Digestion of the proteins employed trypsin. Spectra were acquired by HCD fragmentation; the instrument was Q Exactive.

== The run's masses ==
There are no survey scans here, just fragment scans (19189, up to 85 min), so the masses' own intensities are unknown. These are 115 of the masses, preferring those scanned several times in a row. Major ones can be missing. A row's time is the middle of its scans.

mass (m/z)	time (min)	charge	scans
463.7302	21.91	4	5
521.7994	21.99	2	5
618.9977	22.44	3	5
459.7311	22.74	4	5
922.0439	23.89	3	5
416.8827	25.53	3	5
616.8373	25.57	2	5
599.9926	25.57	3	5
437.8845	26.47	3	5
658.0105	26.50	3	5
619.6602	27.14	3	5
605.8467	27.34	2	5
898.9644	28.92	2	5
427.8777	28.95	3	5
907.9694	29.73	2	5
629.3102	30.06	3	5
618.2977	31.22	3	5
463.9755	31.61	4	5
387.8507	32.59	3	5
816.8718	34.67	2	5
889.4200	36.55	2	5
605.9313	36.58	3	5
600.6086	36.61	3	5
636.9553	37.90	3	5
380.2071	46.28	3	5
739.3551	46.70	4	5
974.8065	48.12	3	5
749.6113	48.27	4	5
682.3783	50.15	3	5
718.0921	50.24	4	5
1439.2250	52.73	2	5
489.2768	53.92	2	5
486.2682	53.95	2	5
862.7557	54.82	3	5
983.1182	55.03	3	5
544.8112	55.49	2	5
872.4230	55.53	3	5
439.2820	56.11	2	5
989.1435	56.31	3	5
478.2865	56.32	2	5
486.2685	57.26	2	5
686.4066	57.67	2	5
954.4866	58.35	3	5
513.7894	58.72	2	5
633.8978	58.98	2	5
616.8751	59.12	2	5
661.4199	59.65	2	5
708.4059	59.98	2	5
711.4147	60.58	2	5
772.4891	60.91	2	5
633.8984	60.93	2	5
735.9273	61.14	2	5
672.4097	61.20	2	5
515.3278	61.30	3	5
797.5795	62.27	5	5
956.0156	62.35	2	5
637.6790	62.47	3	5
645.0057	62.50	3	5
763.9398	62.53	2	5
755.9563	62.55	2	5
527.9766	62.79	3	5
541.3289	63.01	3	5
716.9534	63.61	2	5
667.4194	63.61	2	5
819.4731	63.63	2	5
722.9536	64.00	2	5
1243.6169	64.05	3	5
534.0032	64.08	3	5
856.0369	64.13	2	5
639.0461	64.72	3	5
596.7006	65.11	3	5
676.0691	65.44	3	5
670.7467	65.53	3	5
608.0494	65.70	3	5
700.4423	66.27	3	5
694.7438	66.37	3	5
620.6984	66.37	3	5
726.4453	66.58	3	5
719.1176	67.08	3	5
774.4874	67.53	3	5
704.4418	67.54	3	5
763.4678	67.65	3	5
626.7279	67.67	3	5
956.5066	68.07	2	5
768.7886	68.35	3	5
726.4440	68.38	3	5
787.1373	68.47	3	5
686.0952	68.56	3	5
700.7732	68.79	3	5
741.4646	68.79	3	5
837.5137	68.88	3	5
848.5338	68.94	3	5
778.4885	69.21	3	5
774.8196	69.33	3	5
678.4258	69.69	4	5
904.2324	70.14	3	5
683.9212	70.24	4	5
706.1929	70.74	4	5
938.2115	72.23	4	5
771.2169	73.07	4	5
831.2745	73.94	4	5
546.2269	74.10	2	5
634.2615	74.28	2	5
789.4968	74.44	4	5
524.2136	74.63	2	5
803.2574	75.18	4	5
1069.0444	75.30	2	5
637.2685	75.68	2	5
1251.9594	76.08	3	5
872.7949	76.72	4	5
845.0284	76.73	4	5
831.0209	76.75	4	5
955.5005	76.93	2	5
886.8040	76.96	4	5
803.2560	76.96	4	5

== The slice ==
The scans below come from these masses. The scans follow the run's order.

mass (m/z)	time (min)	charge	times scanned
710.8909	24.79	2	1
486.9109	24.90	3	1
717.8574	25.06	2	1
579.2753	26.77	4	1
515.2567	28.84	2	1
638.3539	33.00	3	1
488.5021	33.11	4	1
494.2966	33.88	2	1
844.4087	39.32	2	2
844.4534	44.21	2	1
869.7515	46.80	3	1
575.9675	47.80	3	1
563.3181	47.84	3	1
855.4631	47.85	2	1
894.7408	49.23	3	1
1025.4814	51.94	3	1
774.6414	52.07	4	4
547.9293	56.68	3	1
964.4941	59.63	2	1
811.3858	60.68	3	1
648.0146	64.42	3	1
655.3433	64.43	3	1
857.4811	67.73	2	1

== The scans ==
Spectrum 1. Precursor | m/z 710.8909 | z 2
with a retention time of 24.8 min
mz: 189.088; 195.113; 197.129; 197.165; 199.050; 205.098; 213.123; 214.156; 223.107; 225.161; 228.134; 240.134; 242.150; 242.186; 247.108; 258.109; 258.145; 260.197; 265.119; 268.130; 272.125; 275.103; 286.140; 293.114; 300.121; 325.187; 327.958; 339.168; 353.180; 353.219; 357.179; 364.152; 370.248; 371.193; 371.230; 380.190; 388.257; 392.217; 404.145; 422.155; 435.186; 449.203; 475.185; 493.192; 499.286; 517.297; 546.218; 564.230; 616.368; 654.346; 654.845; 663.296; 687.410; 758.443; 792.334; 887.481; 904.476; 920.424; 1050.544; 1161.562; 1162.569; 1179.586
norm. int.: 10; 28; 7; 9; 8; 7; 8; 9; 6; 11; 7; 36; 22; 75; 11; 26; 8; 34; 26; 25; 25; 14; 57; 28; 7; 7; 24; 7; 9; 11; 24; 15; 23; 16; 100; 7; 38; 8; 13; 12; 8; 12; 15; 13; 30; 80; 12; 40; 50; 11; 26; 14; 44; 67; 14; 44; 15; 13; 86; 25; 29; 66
Rank 1: LKEYEAAVEQLK
Conf.: 99%
Lower-ranked matches: -
Ion assignments:
  214.156 int(QL-CO)
  225.161 b2-NH3
  240.134 int(KE-H2O)
  242.150 int(QL)
  242.186 b2
  258.109 int(EQ)
  258.145 int(KE)
  260.197 y2
  265.119 int(EY-CO)
  272.125 int(EAA)
  275.103 int(EY-H2O)
  293.114 int(EY)
  339.168 int(VEQ-H2O)
  353.180 int(EQL-H2O)
  353.219 b3-H2O
  357.179 int(VEQ)
  364.152 int(YEA)
  370.248 y3-H2O
  371.193 int(EQL)
  371.230 b3
  388.257 y3
  404.145 int(EYE-H2O)
  422.155 int(EYE)
  435.186 int(YEAA)
  493.192 int(EYEA)
  499.286 y4-H2O
  517.297 y4
  616.368 y5
  654.346 y11^2
  687.410 y6
  758.443 y7
  887.481 y8
  904.476 b8
  1050.544 y9
  1161.562 b10
  1162.569 y10-NH3
  1179.586 y10

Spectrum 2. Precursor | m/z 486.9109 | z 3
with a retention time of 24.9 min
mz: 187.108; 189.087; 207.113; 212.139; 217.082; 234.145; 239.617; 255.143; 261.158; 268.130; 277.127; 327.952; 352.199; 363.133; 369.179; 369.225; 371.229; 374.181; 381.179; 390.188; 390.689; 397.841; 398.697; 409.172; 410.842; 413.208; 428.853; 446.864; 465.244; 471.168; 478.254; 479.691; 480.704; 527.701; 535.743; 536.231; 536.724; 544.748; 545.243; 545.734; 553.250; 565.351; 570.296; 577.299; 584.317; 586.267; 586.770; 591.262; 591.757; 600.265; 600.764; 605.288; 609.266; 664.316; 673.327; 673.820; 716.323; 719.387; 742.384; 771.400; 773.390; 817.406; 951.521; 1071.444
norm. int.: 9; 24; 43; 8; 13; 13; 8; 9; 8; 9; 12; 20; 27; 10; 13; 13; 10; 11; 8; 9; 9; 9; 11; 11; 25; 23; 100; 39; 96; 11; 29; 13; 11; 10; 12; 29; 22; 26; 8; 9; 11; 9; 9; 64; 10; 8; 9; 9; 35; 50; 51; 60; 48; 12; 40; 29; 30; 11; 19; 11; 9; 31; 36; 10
Rank 1: LKEYEAAVEQLK + a calcium ion in place of two protons (+37.947 Da) (site open)
Conf.: 90%
Lower-ranked matches: -
Ion assignments:
  371.229 b3
  390.188 y7-NH3^2
  390.689 y7-NH3^2 M+1
  398.697 y7^2
  535.743 y9-H2O^2
  536.231 b9^2
  544.748 y9^2
  591.262 b10-H2O^2
  591.757 b10-NH3^2
  600.265 b10^2
  600.764 y10-NH3^2
  609.266 y10^2
  664.316 y11-H2O^2
  673.327 y11^2

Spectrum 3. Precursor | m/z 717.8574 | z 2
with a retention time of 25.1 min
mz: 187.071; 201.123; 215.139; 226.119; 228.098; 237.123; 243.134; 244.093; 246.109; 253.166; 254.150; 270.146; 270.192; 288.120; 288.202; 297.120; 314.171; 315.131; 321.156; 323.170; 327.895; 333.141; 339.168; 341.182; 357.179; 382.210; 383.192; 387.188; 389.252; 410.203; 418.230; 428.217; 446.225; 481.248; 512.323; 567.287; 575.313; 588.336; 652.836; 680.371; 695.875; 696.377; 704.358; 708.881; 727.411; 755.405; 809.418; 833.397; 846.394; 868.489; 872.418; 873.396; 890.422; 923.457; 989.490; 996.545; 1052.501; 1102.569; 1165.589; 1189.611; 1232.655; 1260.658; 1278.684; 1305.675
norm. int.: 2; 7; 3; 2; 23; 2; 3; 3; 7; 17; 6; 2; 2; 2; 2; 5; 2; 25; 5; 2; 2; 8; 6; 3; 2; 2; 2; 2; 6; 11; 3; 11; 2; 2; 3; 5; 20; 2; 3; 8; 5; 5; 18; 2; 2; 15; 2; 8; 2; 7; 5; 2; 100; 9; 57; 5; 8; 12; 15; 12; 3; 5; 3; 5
Rank 1: SSASLVGEEGETLR
Conf.: 99%
Lower-ranked matches: -
Ion assignments:
  187.071 int(GE)
  201.123 int(SL)
  215.139 int(TL)
  228.098 b3-H2O
  246.109 b3
  270.192 y2-H2O
  288.120 int(GET)
  288.202 y2
  315.131 b4-H2O
  333.141 b4
  389.252 y3
  418.230 a5
  428.217 b5-H2O
  446.225 b5
  575.313 y5
  704.358 y6
  833.397 y7
  872.418 y8-H2O
  873.396 y8-NH3
  890.422 y8
  989.490 y9
  1102.569 y10
  1189.611 y11
  1260.658 y12

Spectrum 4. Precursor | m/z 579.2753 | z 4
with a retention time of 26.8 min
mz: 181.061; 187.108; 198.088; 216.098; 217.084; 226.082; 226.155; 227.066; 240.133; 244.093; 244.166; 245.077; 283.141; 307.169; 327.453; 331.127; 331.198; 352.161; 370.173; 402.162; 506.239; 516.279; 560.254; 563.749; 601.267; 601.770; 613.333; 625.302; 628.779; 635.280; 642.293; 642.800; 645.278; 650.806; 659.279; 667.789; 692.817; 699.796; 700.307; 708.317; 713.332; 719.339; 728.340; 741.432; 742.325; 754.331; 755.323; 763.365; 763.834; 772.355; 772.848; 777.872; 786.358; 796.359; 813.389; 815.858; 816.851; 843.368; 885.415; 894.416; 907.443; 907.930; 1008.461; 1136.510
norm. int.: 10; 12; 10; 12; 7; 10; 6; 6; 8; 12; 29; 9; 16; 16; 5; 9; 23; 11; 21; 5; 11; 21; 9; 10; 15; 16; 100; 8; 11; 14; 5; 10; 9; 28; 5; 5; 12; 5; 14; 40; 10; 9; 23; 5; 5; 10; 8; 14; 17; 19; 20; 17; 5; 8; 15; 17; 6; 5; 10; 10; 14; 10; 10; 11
Rank 1: none found

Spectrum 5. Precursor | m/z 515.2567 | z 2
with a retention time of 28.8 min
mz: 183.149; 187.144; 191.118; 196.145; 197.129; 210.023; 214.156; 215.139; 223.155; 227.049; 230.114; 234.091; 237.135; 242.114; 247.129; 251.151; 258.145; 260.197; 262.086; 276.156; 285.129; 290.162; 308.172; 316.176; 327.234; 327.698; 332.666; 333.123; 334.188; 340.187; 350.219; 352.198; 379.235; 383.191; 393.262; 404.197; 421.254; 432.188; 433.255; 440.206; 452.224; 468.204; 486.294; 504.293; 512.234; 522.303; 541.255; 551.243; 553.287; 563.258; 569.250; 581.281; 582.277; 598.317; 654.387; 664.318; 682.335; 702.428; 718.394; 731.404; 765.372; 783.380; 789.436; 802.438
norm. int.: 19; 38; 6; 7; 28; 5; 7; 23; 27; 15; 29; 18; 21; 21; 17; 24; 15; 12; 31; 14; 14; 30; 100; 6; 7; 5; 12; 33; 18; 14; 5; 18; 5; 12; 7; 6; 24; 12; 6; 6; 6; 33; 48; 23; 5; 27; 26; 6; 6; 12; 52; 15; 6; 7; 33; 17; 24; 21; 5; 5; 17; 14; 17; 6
Rank 1: TC(+57.02)AVHITLD
Conf.: 98%
Lower-ranked matches: -
Ion assignments:
  234.091 a2
  247.129 y2
  262.086 b2
  285.129 b5^2
  308.172 int(AVH)
  332.666 b6-H2O^2
  333.123 b3
  334.188 int(HIT-H2O)
  350.219 int(VHI)
  352.198 int(HIT)
  383.191 b7-H2O^2
  404.197 a4
  421.254 int(AVHI)
  432.188 b4
  468.204 int(C(+57.02)AVH)
  541.255 a5
  551.243 b5-H2O
  569.250 b5
  598.317 y5
  664.318 b6-H2O
  682.335 b6
  765.372 b7-H2O
  783.380 b7

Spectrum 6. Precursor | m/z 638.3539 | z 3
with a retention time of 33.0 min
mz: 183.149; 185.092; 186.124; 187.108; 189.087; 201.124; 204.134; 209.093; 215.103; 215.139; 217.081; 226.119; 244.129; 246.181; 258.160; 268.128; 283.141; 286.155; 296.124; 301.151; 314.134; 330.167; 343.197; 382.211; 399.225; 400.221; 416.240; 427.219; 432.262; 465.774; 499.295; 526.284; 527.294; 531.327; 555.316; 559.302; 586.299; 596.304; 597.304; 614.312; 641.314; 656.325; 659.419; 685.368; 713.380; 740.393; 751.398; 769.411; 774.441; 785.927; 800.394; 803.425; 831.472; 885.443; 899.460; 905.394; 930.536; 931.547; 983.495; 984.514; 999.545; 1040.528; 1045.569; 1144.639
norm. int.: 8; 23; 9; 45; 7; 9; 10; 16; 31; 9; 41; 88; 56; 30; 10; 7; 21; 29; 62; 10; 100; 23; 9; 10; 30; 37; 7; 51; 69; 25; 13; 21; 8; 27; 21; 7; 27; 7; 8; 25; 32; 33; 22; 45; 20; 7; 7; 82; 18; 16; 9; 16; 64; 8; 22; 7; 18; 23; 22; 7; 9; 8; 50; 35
Rank 1: VDKPSEIVDVGDKVWVK
Conf.: 99%
Lower-ranked matches: -
Ion assignments:
  185.092 int(PS)
  187.108 a2
  189.087 int(SE-CO)
  215.103 b2
  217.081 int(SE)
  244.129 int(DK)
  246.181 y2
  258.160 int(VW-CO)
  286.155 int(VW)
  296.124 int(PSE-H2O)
  301.151 int(GDK)
  314.134 int(PSE)
  330.167 int(SEI)
  343.197 b3
  400.221 int(VGDK)
  416.240 y7^2
  427.219 int(PSEI)
  432.262 y3
  465.774 y8^2
  526.284 int(PSEIV)
  531.327 y4
  641.314 int(PSEIVD)
  656.325 b6
  659.419 y5
  685.368 y12-NH3^2
  751.398 b7-H2O
  769.411 b7
  774.441 y6
  785.927 y14^2
  831.472 y7
  930.536 y8
  983.495 b9
  1045.569 y9
  1144.639 y10

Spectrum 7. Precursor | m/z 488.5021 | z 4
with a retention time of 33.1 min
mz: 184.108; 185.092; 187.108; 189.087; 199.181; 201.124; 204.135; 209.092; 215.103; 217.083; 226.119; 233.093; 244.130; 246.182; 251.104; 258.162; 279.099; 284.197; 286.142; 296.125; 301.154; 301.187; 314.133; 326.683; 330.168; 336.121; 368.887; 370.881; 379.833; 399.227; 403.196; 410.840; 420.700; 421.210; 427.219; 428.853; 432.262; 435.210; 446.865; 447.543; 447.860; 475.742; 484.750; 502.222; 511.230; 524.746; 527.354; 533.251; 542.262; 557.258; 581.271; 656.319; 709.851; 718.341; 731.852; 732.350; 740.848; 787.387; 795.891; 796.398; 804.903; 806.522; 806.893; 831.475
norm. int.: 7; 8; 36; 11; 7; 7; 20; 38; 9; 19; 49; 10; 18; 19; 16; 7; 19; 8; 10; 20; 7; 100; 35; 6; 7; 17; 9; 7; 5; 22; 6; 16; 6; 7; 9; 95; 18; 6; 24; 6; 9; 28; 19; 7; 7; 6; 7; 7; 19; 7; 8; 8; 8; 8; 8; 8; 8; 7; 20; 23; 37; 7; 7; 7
Relative to scan 6, the neutral mass is about 37.94 Da heavier. Recurring here: that scan's b2, b6, y2 and y3. Moved by the same mass, divided by the ion's charge: that scan's y7^2 to 435.210, y8^2 to 484.750, y14^2 to 804.903.
Rank 1: VDKPSEIVDVGDKVWVK, carrying a calcium ion in place of two protons (+37.947 Da) at an undetermined site
Conf.: 90%
Lower-ranked matches: -
Ion assignments:
  187.108 a2
  215.103 b2
  246.182 y2
  296.125 int(PSE-H2O)
  314.133 int(PSE)
  330.168 int(SEI)
  427.219 int(PSEI)
  432.262 y3
  435.210 y7^2
  475.742 y8-H2O^2
  484.750 y8^2
  533.251 y9-H2O^2
  542.262 y9^2
  656.319 b6
  795.891 y14-H2O^2
  796.398 y14-NH3^2
  804.903 y14^2

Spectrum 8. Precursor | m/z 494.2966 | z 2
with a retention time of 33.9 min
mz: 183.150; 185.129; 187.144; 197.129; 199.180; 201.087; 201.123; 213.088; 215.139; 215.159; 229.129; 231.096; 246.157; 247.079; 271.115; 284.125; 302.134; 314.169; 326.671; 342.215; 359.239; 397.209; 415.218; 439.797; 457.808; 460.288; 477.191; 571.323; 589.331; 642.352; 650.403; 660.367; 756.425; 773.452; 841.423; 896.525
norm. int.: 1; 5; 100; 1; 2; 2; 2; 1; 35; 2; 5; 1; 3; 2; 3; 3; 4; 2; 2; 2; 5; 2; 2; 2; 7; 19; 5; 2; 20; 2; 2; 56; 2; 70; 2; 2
Rank 1: TLLAETLAR
Conf.: 99%
Lower-ranked matches: -
Ion assignments:
  185.129 int(LA)
  187.144 a2
  197.129 b2-H2O
  201.087 int(AE)
  213.088 int(ET-H2O)
  215.139 b2
  229.129 y2-NH3
  231.096 int(ET)
  246.157 y2
  284.125 int(AET-H2O)
  302.134 int(AET)
  314.169 int(LAE)
  342.215 y3-NH3
  359.239 y3
  415.218 int(LAET)
  460.288 y4
  571.323 y5-H2O
  589.331 y5
  642.352 y6-H2O
  660.367 y6
  756.425 y7-NH3
  773.452 y7

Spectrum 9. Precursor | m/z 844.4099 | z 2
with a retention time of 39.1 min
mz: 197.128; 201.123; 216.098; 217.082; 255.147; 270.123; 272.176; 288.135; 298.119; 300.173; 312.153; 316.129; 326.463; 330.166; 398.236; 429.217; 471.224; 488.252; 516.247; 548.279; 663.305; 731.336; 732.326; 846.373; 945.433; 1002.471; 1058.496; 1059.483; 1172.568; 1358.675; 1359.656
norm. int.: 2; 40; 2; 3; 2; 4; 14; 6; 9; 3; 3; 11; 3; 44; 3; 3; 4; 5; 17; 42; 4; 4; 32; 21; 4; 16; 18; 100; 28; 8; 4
Rank 1: not identified

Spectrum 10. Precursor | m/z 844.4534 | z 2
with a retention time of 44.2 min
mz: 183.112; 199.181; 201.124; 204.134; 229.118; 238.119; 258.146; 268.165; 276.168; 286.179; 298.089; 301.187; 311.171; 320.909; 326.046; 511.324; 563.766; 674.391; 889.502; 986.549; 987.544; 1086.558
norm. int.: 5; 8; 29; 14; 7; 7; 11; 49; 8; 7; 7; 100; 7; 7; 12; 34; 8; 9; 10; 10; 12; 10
Rank 1: ATLIQDDGSLYPLPGK
Conf.: 90%
Lower-ranked matches: -
Ion assignments:
  183.112 int(SL-H2O)
  201.124 int(SL)
  204.134 y2
  258.146 int(GSL)
  268.165 b3-H2O
  286.179 b3
  301.187 y3
  511.324 y5
  674.391 y6

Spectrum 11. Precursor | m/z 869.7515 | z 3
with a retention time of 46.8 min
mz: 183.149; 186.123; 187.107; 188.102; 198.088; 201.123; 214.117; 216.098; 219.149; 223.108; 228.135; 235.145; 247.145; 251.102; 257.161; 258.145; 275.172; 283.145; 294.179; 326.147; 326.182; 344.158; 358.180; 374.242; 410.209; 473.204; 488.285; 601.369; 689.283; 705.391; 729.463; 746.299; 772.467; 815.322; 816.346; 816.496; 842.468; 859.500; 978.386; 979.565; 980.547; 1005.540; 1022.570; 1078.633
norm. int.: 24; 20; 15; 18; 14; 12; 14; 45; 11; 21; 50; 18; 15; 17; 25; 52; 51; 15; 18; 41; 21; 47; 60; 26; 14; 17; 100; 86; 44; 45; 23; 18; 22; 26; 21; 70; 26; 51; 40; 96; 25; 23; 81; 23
Rank 1: NTQPIM(+15.99)DTDGSYFVYSK(+43.01)LNVQK
Conf.: 40%
Lower-ranked matches: another sequence or form, 60%
Ion assignments:
  186.123 int(NV-CO)
  188.102 a2
  198.088 b2-H2O
  214.117 int(NV)
  216.098 b2
  219.149 int(FV-CO)
  223.108 int(SY-CO)
  228.135 int(LN)
  247.145 int(FV)
  251.102 int(SY)
  257.161 y2-H2O
  258.145 y2-NH3
  275.172 y2
  326.147 b3-H2O
  344.158 b3
  358.180 int(PIM(+15.99))
  374.242 y3
  410.209 int(YFV)
  473.204 int(PIM(+15.99)D)
  488.285 y4
  601.369 y5
  689.283 int(PIM(+15.99)DTD)
  772.467 y6
  816.346 b7
  842.468 y7-NH3
  859.500 y7
  1005.540 y8-NH3
  1022.570 y8

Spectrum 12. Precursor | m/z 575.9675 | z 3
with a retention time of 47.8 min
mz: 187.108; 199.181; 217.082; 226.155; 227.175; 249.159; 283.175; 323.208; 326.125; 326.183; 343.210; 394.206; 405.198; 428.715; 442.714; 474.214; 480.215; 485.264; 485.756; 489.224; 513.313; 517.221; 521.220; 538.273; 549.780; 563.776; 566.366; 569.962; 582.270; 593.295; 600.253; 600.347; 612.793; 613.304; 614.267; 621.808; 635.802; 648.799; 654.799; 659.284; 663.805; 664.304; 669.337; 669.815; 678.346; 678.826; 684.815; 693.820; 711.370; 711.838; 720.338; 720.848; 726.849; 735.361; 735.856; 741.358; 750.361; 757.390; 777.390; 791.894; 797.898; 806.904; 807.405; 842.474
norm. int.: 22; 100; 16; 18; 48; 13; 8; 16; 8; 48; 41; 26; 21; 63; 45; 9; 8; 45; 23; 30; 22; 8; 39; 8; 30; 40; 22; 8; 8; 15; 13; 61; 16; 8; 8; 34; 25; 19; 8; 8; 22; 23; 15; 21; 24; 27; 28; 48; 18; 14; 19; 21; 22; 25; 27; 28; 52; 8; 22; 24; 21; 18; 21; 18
Rank 1: LLIYAASNLESGIPAR, carrying a calcium ion in place of two protons (+37.947 Da) at an undetermined site
Conf.: 40%
Lower-ranked matches: another sequence or form, 60%
Ion assignments:
  199.181 a2
  227.175 b2
  326.183 y3-NH3
  343.210 y3
  489.224 y9-NH3^2
  513.313 y5
  538.273 y15^3
  569.962 precursor-H2O^3
  600.347 y6
  684.815 y13-H2O^2
  693.820 y13^2
  741.358 y14-H2O^2
  750.361 y14^2
  797.898 y15-H2O^2
  806.904 y15^2
  807.405 y15^2 M+1

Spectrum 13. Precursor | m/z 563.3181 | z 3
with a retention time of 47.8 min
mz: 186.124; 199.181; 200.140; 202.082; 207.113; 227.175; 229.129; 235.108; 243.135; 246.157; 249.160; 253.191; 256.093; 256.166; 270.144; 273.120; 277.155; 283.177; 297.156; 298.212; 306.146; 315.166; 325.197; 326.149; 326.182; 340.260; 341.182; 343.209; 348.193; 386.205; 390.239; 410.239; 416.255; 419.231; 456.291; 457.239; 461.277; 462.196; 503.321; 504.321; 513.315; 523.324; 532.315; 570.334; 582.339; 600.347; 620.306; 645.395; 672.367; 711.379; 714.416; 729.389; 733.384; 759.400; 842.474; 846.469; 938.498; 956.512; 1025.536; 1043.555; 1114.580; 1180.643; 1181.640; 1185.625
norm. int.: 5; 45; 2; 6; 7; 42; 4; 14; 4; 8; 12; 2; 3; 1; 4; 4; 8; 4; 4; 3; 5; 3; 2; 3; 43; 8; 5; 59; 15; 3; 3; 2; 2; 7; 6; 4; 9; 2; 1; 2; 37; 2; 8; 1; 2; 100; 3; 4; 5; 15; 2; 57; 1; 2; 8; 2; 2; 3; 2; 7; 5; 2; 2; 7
Rank 1: LLIYAASNLESGIPAR
Conf.: 99%
Lower-ranked matches: -
Ion assignments:
  199.181 a2
  202.082 int(SN)
  207.113 int(YA-CO)
  227.175 b2
  229.129 y2-NH3
  235.108 int(YA)
  243.135 int(LE)
  246.157 y2
  249.160 int(IY-CO)
  273.120 int(ASN)
  277.155 int(IY)
  297.156 int(SNL-H2O)
  306.146 int(YAA)
  315.166 int(SNL)
  325.197 y3-H2O
  326.182 y3-NH3
  340.260 b3
  343.209 y3
  348.193 int(IYA)
  386.205 int(ASNL)
  390.239 int(LIY)
  419.231 int(IYAA)
  456.291 y4
  461.277 int(LIYA)
  503.321 b4
  513.315 y5
  582.339 y6-H2O
  600.347 y6
  645.395 b6
  711.379 y7-H2O
  714.416 b7-H2O
  729.389 y7
  842.474 y8
  846.469 b8
  938.498 y9-H2O
  956.512 y9
  1025.536 y10-H2O
  1043.555 y10
  1114.580 y11
  1185.625 y12

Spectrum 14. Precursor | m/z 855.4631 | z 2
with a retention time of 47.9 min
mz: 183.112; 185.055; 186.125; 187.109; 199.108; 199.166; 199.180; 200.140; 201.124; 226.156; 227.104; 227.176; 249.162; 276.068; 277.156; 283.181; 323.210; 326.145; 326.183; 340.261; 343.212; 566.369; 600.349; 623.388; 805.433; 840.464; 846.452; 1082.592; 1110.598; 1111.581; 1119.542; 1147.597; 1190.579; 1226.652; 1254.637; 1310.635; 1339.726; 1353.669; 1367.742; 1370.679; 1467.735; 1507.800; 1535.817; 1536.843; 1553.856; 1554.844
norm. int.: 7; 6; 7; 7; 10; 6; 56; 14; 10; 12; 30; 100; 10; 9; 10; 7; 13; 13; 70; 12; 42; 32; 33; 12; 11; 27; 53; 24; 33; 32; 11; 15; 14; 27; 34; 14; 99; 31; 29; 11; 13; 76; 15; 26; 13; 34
Rank 1: LLIYAASNLESGIPAR plus a sodium ion in place of a proton (+21.982 Da), site not determined
Conf.: 30%
Lower-ranked matches: another sequence or form, 70%
Ion assignments:
  199.180 a2
  227.176 b2
  249.162 int(IY-CO)
  277.156 int(IY)
  326.183 y3-NH3
  340.261 b3
  343.212 y3
  600.349 y6
  846.452 precursor-H2O^2
  1082.592 a10
  1110.598 b10
  1119.542 y11-NH3
  1190.579 y12-NH3
  1226.652 a12
  1254.637 b12
  1339.726 a13
  1353.669 y13-NH3
  1367.742 b13
  1370.679 y13
  1535.817 b15

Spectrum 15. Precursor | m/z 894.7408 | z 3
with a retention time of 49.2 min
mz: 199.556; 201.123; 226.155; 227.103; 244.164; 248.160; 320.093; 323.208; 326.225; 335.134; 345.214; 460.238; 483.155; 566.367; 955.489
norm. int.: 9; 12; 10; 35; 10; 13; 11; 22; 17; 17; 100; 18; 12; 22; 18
Rank 1: GNYGYNAATGVYGDM(+15.99)IEM(+15.99)GILDPTK
Conf.: 60%
Lower-ranked matches: another sequence or form, 40%
Ion assignments:
  248.160 y2
  320.093 int(GDM(+15.99))
  335.134 b3
  345.214 y3
  460.238 y4
  483.155 int(YGDM(+15.99))

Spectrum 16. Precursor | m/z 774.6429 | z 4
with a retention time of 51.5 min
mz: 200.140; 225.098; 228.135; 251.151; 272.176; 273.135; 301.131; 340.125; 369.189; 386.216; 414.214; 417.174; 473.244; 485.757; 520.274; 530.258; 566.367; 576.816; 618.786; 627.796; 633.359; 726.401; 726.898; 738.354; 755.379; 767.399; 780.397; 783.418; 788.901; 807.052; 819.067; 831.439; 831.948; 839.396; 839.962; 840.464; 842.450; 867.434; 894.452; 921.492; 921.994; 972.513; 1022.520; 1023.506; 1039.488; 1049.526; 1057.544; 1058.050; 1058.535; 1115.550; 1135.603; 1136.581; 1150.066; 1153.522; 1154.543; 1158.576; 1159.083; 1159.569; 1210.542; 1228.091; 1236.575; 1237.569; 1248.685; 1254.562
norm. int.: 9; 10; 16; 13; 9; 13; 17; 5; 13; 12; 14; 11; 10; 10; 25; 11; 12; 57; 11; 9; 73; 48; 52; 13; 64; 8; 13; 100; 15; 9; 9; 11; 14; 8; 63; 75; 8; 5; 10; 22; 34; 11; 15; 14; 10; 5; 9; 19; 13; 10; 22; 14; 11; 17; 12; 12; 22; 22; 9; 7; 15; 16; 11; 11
Rank 1: not identified

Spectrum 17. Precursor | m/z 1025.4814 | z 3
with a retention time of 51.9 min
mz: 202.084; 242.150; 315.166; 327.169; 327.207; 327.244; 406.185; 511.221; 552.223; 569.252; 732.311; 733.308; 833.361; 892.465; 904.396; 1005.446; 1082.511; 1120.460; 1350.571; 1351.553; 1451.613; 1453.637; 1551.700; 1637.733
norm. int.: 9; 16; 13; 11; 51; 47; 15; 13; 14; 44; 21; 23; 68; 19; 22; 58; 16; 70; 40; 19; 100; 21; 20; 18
Rank 1: DTSKDQFFLQLNSVTTEDTATYYC(+57.02)AR
Conf.: 85%
Lower-ranked matches: DTSKNQFFLQLNSVTTEDTATYYC(+57.02)AR at M+1, 5%
More than one sequence is compatible with the scan.
Ion assignments, taking the likeliest candidate:
  202.084 int(NS)
  242.150 int(LQ)
  315.166 int(LNS)
  406.185 y3
  552.223 y4-NH3
  569.252 y4
  732.311 y5
  833.361 y6
  904.396 y7
  1005.446 y8
  1082.511 b9
  1120.460 y9
  1350.571 y11
  1451.613 y12
  1637.733 y14

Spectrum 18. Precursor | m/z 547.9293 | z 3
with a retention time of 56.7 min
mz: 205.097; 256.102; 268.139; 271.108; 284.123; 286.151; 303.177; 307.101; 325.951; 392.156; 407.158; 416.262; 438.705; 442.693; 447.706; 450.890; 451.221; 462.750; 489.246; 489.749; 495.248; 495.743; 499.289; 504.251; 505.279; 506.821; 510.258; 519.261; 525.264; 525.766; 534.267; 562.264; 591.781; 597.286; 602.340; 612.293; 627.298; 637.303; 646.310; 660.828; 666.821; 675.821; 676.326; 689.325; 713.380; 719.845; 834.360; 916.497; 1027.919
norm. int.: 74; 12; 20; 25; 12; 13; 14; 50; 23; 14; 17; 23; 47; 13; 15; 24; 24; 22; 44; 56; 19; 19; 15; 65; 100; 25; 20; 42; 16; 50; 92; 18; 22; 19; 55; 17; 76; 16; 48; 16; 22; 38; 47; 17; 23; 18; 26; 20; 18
Rank 1: GFSPADISVQWLQR with a calcium ion in place of two protons (+37.947 Da) (unlocalised)
Conf.: 90%
Lower-ranked matches: -
Ion assignments:
  205.097 b2
  286.151 y2-NH3
  303.177 y2
  416.262 y3
  450.890 y11^3
  451.221 y11^3 M+1
  591.781 y9^2
  602.340 y4
  627.298 y10^2
  666.821 y11-H2O^2
  675.821 y11^2
  676.326 y11^2 M+1
  713.380 y5-NH3
  916.497 y7

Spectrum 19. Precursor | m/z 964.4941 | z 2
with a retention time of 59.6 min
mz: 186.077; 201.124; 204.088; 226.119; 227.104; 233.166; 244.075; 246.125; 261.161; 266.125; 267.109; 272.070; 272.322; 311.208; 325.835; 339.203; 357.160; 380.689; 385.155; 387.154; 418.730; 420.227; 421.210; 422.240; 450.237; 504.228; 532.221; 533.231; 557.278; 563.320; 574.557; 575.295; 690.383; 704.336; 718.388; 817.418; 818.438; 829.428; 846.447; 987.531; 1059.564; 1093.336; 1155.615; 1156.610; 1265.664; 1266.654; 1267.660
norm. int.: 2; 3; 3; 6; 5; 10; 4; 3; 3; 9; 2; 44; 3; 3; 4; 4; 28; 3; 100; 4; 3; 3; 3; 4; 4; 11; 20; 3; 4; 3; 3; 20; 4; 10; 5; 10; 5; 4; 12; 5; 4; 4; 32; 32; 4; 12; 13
Rank 1: C(+57.02)Q(-17.03)LFIQPAGILEHQYK
Conf.: 75%
Lower-ranked matches: another sequence or form, 25%
Ion assignments:
  226.119 int(QP)
  233.166 int(LF-CO)
  244.075 a2
  261.161 int(LF)
  266.125 int(HQ)
  267.109 int(EH)
  272.070 b2
  339.203 int(IQP)
  357.160 a3
  385.155 b3
  420.227 y3-H2O
  421.210 y3-NH3
  504.228 a4
  532.221 b4
  575.295 y4
  704.336 y5
  817.418 y6
  987.531 y8
  1155.615 y10
  1156.610 y10 M+1
  1265.664 y11-H2O
  1266.654 y11-NH3
  1267.660 y11-NH3 M+1

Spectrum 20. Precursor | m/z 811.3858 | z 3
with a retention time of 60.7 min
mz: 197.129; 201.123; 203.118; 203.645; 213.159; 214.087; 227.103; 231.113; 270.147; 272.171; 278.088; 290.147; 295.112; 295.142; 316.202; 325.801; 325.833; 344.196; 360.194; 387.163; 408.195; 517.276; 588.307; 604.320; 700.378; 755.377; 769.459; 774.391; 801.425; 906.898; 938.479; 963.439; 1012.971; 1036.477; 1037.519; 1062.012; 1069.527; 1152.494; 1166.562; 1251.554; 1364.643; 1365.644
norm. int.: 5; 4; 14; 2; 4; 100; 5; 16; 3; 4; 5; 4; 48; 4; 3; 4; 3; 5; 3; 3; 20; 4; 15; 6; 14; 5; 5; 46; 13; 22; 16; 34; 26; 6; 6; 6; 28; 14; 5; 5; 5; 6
Rank 1: FM(+15.99)LVLASNQPEQFDWAINDR and a sodium ion in place of a proton (+21.982 Da), position not fixed by the fragments
Conf.: 40%
Lower-ranked matches: another sequence or form, 60%
Ion assignments:
  213.159 int(LV)
  231.113 b2-CH4SO
  290.147 y2
  295.112 b2
  344.196 b3-CH4SO
  360.194 int(M(+15.99)LV)
  387.163 y3-NH3
  408.195 b3
  517.276 y4
  588.307 y5
  774.391 y6
  906.898 y15^2
  963.439 y16^2
  1012.971 y17^2
  1036.477 y8
  1069.527 y18^2
  1251.554 b11-NH3

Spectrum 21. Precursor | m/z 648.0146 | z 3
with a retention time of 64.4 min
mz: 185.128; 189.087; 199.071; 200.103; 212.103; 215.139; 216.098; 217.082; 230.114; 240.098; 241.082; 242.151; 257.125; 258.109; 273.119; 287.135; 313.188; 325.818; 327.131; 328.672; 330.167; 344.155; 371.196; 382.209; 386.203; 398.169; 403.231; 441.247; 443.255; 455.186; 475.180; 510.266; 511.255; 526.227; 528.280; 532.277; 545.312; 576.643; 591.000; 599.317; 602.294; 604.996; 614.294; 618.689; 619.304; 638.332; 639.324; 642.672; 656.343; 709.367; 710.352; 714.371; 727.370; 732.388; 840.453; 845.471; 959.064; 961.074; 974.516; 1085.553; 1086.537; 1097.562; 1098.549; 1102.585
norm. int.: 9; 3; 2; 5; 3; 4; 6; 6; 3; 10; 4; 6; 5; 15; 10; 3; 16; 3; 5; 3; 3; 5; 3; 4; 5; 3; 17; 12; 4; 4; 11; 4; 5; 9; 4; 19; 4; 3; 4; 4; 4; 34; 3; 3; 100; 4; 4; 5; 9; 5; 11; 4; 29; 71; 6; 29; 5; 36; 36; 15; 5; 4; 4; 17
Rank 1: LAQQSQALQELISELDR
Conf.: 99%
Lower-ranked matches: -
Ion assignments:
  185.128 b2
  189.087 int(SE-CO)
  199.071 int(SE-H2O)
  200.103 int(AQ)
  216.098 int(QS)
  217.082 int(SE)
  230.114 int(QE-CO)
  240.098 int(QE-H2O)
  242.151 int(LQ)
  257.125 int(QQ)
  258.109 int(QE)
  273.119 y2-NH3
  287.135 int(SQA)
  313.188 b3
  330.167 int(ISE)
  344.155 int(QQS)
  371.196 int(LQE)
  386.203 y3-NH3
  403.231 y3
  441.247 b4
  443.255 int(ELIS)
  510.266 b5-H2O
  511.255 b5-NH3
  528.280 b5
  532.277 y4
  599.317 y10-H2O^2
  619.304 y5
  638.332 b6-H2O
  656.343 b6
  709.367 b7-H2O
  710.352 b7-NH3
  714.371 y6-H2O
  727.370 b7
  732.388 y6
  840.453 b8
  845.471 y7
  974.516 y8
  1085.553 y9-NH3
  1097.562 b10
  1102.585 y9

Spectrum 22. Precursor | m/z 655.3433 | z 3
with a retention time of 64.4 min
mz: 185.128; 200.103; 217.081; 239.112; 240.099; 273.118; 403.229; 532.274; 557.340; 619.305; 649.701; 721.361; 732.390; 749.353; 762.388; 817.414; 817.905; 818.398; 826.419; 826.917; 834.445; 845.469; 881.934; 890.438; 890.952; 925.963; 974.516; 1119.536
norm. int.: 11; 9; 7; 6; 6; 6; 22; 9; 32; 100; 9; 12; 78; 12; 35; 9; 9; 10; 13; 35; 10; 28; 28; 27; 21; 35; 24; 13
Rank 1: no confident match

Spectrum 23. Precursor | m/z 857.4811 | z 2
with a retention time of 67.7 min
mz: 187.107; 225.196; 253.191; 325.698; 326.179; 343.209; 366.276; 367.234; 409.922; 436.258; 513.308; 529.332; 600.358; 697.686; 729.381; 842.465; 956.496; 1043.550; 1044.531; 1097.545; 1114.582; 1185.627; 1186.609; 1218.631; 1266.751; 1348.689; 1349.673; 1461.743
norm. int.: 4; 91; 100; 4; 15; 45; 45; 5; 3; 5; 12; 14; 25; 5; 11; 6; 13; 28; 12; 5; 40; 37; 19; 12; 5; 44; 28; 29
Compared with scan 13, the neutral mass is about 26.02 Da heavier. The peaks in common include that scan's y3, y5, y6, y7, y8, y10, y11 and y12. Moved by the same mass: scan 13's b2 to 253.191, b3 to 366.276, b4 to 529.332.
Rank 1: (+26.02)-LLIYAASNLESGIPAR
Conf.: 90%
Lower-ranked matches: -
Ion assignments:
  225.196 a2
  253.191 b2
  326.179 y3-NH3
  343.209 y3
  366.276 b3
  513.308 y5
  529.332 b4
  600.358 y6
  729.381 y7
  842.465 y8
  1043.550 y10
  1097.545 y11-NH3
  1114.582 y11
  1185.627 y12
  1348.689 y13
  1461.743 y14

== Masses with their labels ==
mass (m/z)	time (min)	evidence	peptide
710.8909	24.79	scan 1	LKEYEAAVEQLK
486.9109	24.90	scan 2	LKEYEAAVEQLK, carrying a calcium ion in place of two protons (+37.947 Da) at an undetermined site
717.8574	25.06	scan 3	SSASLVGEEGETLR
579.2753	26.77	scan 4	unassigned
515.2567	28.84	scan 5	TC(+57.02)AVHITLD
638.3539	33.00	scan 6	VDKPSEIVDVGDKVWVK
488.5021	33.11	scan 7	VDKPSEIVDVGDKVWVK plus a calcium ion in place of two protons (+37.947 Da), site not determined
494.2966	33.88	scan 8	TLLAETLAR
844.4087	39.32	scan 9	unassigned
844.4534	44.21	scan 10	ATLIQDDGSLYPLPGK
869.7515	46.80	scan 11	NTQPIM(+15.99)DTDGSYFVYSK(+43.01)LNVQK (only a guess)
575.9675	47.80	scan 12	LLIYAASNLESGIPAR, carrying a calcium ion in place of two protons (+37.947 Da) at an undetermined site (only a guess)
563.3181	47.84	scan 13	LLIYAASNLESGIPAR
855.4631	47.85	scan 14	LLIYAASNLESGIPAR plus a sodium ion in place of a proton (+21.982 Da), site not determined (only a guess)
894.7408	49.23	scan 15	GNYGYNAATGVYGDM(+15.99)IEM(+15.99)GILDPTK (uncertain)
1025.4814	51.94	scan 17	DTSKDQFFLQLNSVTTEDTATYYC(+57.02)AR
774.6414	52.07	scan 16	unassigned
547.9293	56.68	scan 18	GFSPADISVQWLQR, carrying a calcium ion in place of two protons (+37.947 Da) at an undetermined site
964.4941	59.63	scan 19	C(+57.02)Q(-17.03)LFIQPAGILEHQYK (uncertain)
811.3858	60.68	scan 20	FM(+15.99)LVLASNQPEQFDWAINDR plus a sodium ion in place of a proton (+21.982 Da), site not determined (only a guess)
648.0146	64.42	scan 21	LAQQSQALQELISELDR
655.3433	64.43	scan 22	unassigned
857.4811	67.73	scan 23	(+26.02)-LLIYAASNLESGIPAR